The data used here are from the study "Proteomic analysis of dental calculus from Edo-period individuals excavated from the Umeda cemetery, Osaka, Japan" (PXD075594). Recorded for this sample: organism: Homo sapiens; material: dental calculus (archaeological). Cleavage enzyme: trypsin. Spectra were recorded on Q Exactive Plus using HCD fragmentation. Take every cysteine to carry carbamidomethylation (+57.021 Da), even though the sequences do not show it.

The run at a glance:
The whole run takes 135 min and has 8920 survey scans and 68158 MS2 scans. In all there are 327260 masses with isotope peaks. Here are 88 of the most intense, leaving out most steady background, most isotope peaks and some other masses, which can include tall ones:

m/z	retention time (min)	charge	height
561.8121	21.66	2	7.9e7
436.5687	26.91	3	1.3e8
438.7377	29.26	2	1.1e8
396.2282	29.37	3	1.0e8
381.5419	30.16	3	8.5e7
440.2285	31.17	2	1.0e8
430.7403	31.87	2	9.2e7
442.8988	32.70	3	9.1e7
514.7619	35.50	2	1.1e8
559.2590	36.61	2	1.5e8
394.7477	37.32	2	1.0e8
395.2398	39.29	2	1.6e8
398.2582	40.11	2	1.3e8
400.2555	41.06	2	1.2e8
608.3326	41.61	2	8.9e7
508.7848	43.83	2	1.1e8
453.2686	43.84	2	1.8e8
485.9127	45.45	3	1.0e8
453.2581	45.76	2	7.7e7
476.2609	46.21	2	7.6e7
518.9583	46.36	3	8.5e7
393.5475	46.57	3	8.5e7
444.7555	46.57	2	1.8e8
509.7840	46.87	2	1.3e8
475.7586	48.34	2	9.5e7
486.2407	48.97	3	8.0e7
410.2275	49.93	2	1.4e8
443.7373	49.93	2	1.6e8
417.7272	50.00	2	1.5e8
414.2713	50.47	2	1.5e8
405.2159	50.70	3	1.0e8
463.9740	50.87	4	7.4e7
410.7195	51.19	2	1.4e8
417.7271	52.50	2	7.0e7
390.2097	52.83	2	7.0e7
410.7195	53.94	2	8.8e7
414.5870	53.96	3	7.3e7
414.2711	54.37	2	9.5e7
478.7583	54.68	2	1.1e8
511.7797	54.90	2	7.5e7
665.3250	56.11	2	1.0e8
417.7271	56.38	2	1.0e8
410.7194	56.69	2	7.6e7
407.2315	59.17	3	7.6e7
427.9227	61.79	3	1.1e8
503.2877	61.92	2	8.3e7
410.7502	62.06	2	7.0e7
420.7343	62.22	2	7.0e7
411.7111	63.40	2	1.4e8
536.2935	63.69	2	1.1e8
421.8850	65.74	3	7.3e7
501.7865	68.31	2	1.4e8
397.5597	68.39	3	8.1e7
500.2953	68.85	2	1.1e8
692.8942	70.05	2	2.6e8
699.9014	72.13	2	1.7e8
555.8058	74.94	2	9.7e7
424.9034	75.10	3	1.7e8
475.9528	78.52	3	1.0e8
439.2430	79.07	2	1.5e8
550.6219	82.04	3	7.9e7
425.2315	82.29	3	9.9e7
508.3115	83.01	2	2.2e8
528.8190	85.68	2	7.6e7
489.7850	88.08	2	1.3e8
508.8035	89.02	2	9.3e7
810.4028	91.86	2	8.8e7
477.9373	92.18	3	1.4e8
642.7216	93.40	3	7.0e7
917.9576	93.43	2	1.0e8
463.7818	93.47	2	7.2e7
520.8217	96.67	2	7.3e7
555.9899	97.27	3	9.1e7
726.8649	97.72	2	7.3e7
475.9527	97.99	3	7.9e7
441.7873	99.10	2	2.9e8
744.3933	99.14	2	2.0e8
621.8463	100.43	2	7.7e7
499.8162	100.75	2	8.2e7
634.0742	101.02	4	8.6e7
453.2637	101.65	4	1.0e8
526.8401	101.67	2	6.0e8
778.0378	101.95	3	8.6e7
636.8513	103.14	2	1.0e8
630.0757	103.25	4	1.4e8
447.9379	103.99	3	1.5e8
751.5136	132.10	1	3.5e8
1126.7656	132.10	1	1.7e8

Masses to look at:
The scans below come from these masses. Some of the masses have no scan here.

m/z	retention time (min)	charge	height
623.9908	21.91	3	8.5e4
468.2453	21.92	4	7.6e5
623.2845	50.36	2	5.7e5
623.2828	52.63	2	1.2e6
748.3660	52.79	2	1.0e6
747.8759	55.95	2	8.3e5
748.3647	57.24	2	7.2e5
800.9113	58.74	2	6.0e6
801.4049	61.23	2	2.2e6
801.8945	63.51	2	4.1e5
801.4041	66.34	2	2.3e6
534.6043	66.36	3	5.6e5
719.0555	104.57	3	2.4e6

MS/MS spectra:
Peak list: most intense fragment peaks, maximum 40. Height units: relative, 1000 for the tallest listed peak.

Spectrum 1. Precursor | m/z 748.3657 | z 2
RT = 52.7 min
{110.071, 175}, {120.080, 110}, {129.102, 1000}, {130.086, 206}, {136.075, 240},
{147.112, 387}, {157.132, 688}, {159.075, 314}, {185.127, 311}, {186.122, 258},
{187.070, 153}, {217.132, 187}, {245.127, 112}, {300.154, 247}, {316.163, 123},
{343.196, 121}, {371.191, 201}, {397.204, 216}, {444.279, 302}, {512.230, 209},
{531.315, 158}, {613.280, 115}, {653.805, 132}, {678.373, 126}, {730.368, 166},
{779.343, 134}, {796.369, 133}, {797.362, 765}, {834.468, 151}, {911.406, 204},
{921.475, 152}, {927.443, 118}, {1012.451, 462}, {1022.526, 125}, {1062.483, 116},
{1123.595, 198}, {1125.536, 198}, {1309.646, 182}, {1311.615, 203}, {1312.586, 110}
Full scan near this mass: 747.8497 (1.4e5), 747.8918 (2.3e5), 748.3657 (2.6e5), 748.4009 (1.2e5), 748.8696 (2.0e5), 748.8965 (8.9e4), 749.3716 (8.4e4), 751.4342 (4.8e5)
Assigned peaks: 129.102 [y1-H2O], 130.086 [y1-NH3], 136.075 [Imm-Y], 147.112 [y1], 157.132 [a2], 159.075 [N[Deamidated]A-CO internal], 185.127 [b2], 187.070 [N[Deamidated]A internal], 300.154 [b3], 343.196 [a4], 371.191 [b4], 397.204 [y3], 512.230 [y4], 613.280 [y5], 797.362 [y7], 911.406 [y8], 1012.451 [y9], 1125.536 [y10]
Rank 1: ALN[Deamidated]AITNPSTN[Deamidated]SYK (firm)

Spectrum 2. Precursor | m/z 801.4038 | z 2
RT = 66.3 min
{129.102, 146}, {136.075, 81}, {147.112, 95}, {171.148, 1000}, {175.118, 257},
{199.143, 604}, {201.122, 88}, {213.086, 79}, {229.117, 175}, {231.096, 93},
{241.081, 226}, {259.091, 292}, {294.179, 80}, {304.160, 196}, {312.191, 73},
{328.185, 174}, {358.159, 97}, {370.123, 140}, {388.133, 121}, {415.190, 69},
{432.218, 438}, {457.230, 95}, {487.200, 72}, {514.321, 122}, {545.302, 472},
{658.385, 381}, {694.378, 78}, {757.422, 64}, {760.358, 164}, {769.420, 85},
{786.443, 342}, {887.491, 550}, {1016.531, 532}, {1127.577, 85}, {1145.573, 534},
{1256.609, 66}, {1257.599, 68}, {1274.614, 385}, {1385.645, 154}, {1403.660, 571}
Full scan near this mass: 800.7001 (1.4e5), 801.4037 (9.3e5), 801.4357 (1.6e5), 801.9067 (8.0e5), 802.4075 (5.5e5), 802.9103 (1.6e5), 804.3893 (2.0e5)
Assigned peaks: 171.148 [a2], 175.118 [y1], 199.143 [b2], 201.122 [VE-CO internal], 213.086 [Q[Deamidated]T-H2O internal], 229.117 [VE internal], 231.096 [Q[Deamidated]T internal], 241.081 [EE-H2O internal], 259.091 [EE internal], 304.160 [y2], 328.185 [b3], 358.159 [VEE internal], 370.123 [EEE-H2O internal], 388.133 [EEE internal], 415.190 [y3-NH3], 432.218 [y3], 457.230 [b4], 487.200 [VEEE internal], 545.302 [y4], 658.385 [y5], 769.420 [y6-NH3], 786.443 [y6], 887.491 [y7], 1016.531 [y8], 1145.573 [y9], 1256.609 [y10-H2O], 1257.599 [y10-NH3], 1274.614 [y10], 1385.645 [y11-H2O], 1403.660 [y11]
Rank 1: VVEEEQ[Deamidated]TQLLQER (firm)

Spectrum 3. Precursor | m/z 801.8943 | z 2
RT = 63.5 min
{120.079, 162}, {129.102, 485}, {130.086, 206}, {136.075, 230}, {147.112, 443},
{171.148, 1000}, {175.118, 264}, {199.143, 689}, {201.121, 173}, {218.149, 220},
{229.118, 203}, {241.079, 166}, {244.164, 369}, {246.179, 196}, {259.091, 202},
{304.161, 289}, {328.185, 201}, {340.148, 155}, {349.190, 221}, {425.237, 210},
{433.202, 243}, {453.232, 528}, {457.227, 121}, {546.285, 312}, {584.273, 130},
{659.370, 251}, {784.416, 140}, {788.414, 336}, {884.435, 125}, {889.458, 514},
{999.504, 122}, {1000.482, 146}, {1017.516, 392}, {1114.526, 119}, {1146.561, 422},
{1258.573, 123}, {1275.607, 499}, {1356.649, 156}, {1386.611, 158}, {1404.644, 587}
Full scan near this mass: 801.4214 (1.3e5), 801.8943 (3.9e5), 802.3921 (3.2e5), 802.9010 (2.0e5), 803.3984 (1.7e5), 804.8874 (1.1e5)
Relative to scan 2, the neutral mass is about 0.98 Da heavier. Recurring here: that scan's b2, b3, b4, y1 and y2. Shifted by that mass: scan 2's y3 to 433.202, y4 to 546.285, y5 to 659.370, y8 to 1017.516, y9 to 1146.561.
Assigned peaks: 171.148 [a2], 175.118 [y1], 199.143 [b2], 201.121 [VE-CO internal], 229.118 [VE internal], 241.079 [EE-H2O internal], 259.091 [EE internal], 304.161 [y2], 328.185 [b3], 433.202 [y3], 457.227 [b4], 546.285 [y4], 659.370 [y5], 788.414 [y6], 889.458 [y7], 999.504 [y8-H2O], 1000.482 [y8-NH3], 1017.516 [y8], 1146.561 [y9], 1258.573 [y10-NH3], 1275.607 [y10], 1404.644 [y11]
Rank 1: VVEEEQTQ[Deamidated]LLQ[Deamidated]ER (firm)

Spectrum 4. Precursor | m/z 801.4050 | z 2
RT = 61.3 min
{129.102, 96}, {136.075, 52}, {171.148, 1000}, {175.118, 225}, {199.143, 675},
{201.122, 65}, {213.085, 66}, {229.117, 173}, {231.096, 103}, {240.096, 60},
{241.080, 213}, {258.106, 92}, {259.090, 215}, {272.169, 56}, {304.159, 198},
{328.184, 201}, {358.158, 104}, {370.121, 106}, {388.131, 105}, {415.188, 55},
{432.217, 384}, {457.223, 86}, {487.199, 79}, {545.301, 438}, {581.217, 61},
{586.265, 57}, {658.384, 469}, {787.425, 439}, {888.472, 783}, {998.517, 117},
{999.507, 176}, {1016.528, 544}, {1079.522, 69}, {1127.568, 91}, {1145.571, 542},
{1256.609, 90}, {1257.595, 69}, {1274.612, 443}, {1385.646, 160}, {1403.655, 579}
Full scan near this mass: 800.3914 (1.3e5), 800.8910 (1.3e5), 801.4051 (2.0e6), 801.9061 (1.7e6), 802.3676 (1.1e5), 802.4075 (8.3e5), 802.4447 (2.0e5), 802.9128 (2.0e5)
The same precursor as scan 2, but 5 min earlier. A modification may sit on another residue here, which would move the fragments between the two sites. Shared peaks include scan 2's y2, y3, y4, y5, y8, y9, y10 and y11.
Assigned peaks: 171.148 [a2], 175.118 [y1], 199.143 [b2], 201.122 [VE-CO internal], 213.085 [TQ[Deamidated]-H2O internal], 229.117 [VE internal], 231.096 [TQ[Deamidated] internal], 240.096 [EQ-H2O internal], 241.080 [EE-H2O internal], 258.106 [EQ internal], 259.090 [EE internal], 304.159 [y2], 328.184 [b3], 358.158 [VEE internal], 370.121 [EEE-H2O internal], 388.131 [EEE internal], 415.188 [y3-NH3], 432.217 [y3], 457.223 [b4], 487.199 [VEEE internal], 545.301 [y4], 586.265 [b5], 658.384 [y5], 787.425 [y6], 888.472 [y7], 998.517 [y8-H2O], 999.507 [y8-NH3], 1016.528 [y8], 1127.568 [y9-H2O], 1145.571 [y9], 1256.609 [y10-H2O], 1257.595 [y10-NH3], 1274.612 [y10], 1385.646 [y11-H2O], 1403.655 [y11]
Rank 1: VVEEEQTQ[Deamidated]LLQER (firm)

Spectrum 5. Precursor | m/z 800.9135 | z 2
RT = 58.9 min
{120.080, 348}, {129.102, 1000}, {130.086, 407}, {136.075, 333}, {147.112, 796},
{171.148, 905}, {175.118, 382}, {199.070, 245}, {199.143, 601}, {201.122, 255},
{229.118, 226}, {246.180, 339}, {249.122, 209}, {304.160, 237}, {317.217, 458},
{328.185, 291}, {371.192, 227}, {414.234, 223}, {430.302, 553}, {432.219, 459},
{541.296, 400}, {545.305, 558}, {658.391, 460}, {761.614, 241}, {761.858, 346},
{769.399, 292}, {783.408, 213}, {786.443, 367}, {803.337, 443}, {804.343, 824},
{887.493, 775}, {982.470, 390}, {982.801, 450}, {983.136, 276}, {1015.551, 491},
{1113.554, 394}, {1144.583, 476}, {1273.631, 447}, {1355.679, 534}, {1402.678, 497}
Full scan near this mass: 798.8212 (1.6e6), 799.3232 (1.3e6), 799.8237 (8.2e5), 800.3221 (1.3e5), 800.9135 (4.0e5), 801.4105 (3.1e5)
Against scan 2, this peptide measures about 0.98 Da lighter. Shared peaks include scan 2's b3, y1, y2, y3, y4, y5, y6 and y7. Shifted by that mass: that scan's y8 to 1015.551, y9 to 1144.583, y10 to 1273.631, y11 to 1402.678.
Assigned peaks: 171.148 [a2], 175.118 [y1], 199.143 [b2], 304.160 [y2], 328.185 [b3], 371.192 [LQE internal], 432.219 [y3], 545.305 [y4], 658.391 [y5], 786.443 [y6], 887.493 [y7], 1015.551 [y8], 1144.583 [y9], 1273.631 [y10], 1402.678 [y11]
Rank 1: VVEEEQTQLLQER (firm)

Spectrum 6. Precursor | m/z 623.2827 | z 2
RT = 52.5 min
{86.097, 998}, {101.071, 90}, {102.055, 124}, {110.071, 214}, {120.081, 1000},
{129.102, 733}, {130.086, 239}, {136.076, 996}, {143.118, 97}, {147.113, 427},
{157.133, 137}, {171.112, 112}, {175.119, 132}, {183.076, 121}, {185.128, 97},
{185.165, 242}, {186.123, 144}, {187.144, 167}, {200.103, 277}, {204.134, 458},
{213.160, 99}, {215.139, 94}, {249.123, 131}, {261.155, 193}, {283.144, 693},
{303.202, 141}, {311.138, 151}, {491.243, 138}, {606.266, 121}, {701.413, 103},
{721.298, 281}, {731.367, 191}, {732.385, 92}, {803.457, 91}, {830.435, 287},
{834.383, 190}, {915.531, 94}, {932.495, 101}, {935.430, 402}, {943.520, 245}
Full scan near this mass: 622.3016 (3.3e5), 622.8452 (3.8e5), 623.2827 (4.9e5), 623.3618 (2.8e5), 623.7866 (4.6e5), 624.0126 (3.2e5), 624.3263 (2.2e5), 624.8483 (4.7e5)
Assigned peaks: 86.097 [Imm-L/I], 102.055 [Imm-E], 120.081 [Imm-F], 129.102 [y1-H2O], 130.086 [y1-NH3], 136.076 [Imm-Y], 147.113 [y1], 186.123 [y2-H2O], 187.144 [TI-CO internal], 204.134 [y2], 215.139 [TI internal], 261.155 [y3], 283.144 [a2], 311.138 [b2], 491.243 [y5], 606.266 [y6], 721.298 [y7], 834.383 [y8], 935.430 [y9]
Rank 1: FYTIDDTEGGK (firm)

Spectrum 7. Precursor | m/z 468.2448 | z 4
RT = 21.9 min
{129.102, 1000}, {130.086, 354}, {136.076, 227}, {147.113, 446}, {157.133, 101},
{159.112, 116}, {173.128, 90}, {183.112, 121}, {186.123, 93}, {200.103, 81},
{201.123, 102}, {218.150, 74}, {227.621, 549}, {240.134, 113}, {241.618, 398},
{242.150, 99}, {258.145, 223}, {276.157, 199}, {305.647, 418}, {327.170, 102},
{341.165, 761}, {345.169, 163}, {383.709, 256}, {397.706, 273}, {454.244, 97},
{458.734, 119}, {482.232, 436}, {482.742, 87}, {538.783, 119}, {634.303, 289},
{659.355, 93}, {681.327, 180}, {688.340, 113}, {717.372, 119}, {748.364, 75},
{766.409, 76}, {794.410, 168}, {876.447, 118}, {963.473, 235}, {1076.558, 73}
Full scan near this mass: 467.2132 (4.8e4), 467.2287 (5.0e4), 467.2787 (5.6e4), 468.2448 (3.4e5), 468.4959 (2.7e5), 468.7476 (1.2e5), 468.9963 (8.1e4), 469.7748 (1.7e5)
Assigned peaks: 129.102 [y1-H2O], 130.086 [y1-NH3], 147.113 [y1], 173.128 [IS-CO internal], 183.112 [IS-H2O internal], 186.123 [GK internal], 200.103 [AGA internal], 201.123 [IS internal], 241.618 [b4²⁺], 242.150 [GAI internal], 258.145 [y2-H2O], 276.157 [y2], 305.647 [b6²⁺], 341.165 [b7²⁺], 345.169 [b3], 397.706 [b8²⁺], 454.244 [b9²⁺], 482.232 [b4], 538.783 [y11²⁺], 634.303 [y6], 659.355 [y14²⁺], 681.327 [b7], 766.409 [a8], 794.410 [b8], 876.447 [y9], 963.473 [y10], 1076.558 [y11]
Rank 1: RMGHAGAIISGGKGTAEEK (firm)

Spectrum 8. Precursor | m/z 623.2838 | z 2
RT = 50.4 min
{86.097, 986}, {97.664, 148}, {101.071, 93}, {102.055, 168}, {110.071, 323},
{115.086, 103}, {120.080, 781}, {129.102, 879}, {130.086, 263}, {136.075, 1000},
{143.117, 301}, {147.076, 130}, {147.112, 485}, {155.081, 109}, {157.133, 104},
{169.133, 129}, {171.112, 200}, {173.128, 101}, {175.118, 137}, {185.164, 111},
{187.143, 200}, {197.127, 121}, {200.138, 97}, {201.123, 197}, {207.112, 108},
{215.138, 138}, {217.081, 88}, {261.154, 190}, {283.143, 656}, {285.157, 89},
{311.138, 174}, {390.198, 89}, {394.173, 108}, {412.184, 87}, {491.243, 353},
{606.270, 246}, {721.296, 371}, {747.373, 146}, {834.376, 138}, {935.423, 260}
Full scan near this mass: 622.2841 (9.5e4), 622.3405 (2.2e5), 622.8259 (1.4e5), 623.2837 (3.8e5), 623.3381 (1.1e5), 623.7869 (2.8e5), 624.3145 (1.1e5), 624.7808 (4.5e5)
Same precursor as scan 6, but 2 min earlier. Shared peaks include that scan's b2, y1, y3, y5, y6, y7, y8 and y9.
Assigned peaks: 86.097 [Imm-L/I], 102.055 [Imm-E], 120.080 [Imm-F], 129.102 [y1-H2O], 130.086 [y1-NH3], 136.075 [Imm-Y], 147.112 [y1], 187.143 [TI-CO internal], 197.127 [TI-H2O internal], 215.138 [TI internal], 217.081 [DT internal], 261.154 [y3], 283.143 [a2], 311.138 [b2], 390.198 [y4], 394.173 [b3-H2O], 412.184 [b3], 491.243 [y5], 606.270 [y6], 721.296 [y7], 834.376 [y8], 935.423 [y9]
Rank 1: FYTIDDTEGGK (firm)

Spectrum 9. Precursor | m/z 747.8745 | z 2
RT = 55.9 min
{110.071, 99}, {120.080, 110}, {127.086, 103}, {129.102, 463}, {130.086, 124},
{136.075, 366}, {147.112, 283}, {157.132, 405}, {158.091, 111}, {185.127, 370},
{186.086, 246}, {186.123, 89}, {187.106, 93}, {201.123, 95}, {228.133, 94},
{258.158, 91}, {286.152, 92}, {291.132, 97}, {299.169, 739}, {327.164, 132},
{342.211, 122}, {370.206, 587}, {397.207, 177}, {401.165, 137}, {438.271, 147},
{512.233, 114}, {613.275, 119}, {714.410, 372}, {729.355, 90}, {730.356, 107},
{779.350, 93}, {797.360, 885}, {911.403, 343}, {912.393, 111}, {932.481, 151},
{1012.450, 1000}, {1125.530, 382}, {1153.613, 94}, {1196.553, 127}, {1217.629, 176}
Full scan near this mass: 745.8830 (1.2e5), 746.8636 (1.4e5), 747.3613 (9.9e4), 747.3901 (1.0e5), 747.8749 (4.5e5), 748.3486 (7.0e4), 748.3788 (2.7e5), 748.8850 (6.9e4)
Against scan 1, this peptide measures about 0.98 Da lighter. The peaks in common include scan 1's y1, y3, y4, y5, y7, y8, y9 and y10. Shifted by that mass: that scan's b3 to 299.169, b4 to 370.206.
Assigned peaks: 129.102 [y1-H2O], 130.086 [y1-NH3], 136.075 [Imm-Y], 147.112 [y1], 157.132 [a2], 158.091 [NA-CO internal], 185.127 [b2], 186.086 [NA internal], 228.133 [LN internal], 299.169 [b3], 342.211 [a4], 370.206 [b4], 397.207 [y3], 401.165 [PSTN[Deamidated] internal], 512.233 [y4], 613.275 [y5], 779.350 [y7-H2O], 797.360 [y7], 911.403 [y8], 1012.450 [y9], 1125.530 [y10]
Rank 1: ALNAITNPSTN[Deamidated]SYK (firm)

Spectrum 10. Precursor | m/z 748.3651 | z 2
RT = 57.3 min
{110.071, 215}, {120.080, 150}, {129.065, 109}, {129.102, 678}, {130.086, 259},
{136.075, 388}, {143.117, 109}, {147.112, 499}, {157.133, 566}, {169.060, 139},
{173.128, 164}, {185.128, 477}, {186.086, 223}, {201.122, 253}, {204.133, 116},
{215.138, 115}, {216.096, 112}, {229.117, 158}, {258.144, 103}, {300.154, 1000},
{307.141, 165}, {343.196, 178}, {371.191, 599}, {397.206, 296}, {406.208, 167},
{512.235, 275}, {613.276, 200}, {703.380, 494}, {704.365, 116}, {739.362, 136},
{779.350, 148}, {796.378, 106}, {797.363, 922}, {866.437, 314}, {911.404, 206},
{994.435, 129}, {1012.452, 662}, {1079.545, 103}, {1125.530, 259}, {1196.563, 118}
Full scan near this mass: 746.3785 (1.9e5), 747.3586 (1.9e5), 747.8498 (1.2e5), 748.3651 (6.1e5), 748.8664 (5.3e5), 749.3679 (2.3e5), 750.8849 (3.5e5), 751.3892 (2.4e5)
Same precursor as scan 1, but 5 min later. Recurring here: that scan's y1, y3, y4, y5, y7, y8, y9 and y10.
Assigned peaks: 129.102 [y1-H2O], 130.086 [y1-NH3], 136.075 [Imm-Y], 147.112 [y1], 157.133 [a2], 185.128 [b2], 201.122 [LN[Deamidated]-CO internal], 215.138 [IT internal], 216.096 [TN internal], 229.117 [LN[Deamidated] internal], 300.154 [b3], 343.196 [a4], 371.191 [b4], 397.206 [y3], 512.235 [y4], 613.276 [y5], 739.362 [prec-H2O²⁺], 779.350 [y7-H2O], 797.363 [y7], 911.404 [y8], 994.435 [y9-H2O], 1012.452 [y9], 1125.530 [y10], 1196.563 [y11]
Rank 1: ALN[Deamidated]AITNPSTN[Deamidated]SYK (firm)

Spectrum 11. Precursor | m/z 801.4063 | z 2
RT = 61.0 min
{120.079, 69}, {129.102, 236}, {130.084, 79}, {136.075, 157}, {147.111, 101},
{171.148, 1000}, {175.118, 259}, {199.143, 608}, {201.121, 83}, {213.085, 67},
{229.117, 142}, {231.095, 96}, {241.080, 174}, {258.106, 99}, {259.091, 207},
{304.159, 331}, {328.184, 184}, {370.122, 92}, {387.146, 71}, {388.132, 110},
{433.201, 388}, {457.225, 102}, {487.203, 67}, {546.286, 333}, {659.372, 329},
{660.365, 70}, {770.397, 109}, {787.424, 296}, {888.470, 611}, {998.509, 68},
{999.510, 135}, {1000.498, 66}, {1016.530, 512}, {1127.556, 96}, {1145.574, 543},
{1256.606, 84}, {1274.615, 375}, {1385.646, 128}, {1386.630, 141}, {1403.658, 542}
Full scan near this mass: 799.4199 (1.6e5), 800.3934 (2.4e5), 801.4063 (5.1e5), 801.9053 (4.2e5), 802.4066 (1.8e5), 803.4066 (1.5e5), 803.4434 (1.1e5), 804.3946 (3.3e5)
The same precursor as scan 4 and at about the same time. A modification may sit on another residue here, which would move the fragments between the two sites. Shared peaks include scan 4's y1, y2, y6, y7, y8, y9, y10 and y11.
Assigned peaks: 171.148 [a2], 175.118 [y1], 199.143 [b2], 201.121 [VE-CO internal], 229.117 [VE internal], 231.095 [EE-CO internal], 241.080 [EE-H2O internal], 258.106 [EQ internal], 259.091 [EE internal], 304.159 [y2], 328.184 [b3], 370.122 [EEE-H2O internal], 387.146 [EEQ internal], 388.132 [EEE internal], 433.201 [y3], 457.225 [b4], 487.203 [VEEE internal], 546.286 [y4], 659.372 [y5], 770.397 [y6-NH3], 787.424 [y6], 888.470 [y7], 999.510 [y8-NH3], 1016.530 [y8], 1127.556 [y9-H2O], 1145.574 [y9], 1256.606 [y10-H2O], 1274.615 [y10], 1385.646 [y11-H2O], 1386.630 [y11-NH3], 1403.658 [y11]
Rank 1: VVEEEQTQLLQ[Deamidated]ER (firm)

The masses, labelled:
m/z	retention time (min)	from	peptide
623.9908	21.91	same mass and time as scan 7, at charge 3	RMGHAGAIISGGKGTAEEK
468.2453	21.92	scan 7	RMGHAGAIISGGKGTAEEK
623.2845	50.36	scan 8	FYTIDDTEGGK
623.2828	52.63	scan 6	FYTIDDTEGGK
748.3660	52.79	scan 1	ALN[Deamidated]AITNPSTN[Deamidated]SYK
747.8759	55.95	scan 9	ALNAITNPSTN[Deamidated]SYK
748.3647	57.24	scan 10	ALN[Deamidated]AITNPSTN[Deamidated]SYK
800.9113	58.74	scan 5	VVEEEQTQLLQER
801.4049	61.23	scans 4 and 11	VVEEEQTQ[Deamidated]LLQER
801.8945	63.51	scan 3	VVEEEQTQ[Deamidated]LLQ[Deamidated]ER
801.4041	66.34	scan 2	VVEEEQ[Deamidated]TQLLQER
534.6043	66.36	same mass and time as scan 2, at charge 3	VVEEEQ[Deamidated]TQLLQER
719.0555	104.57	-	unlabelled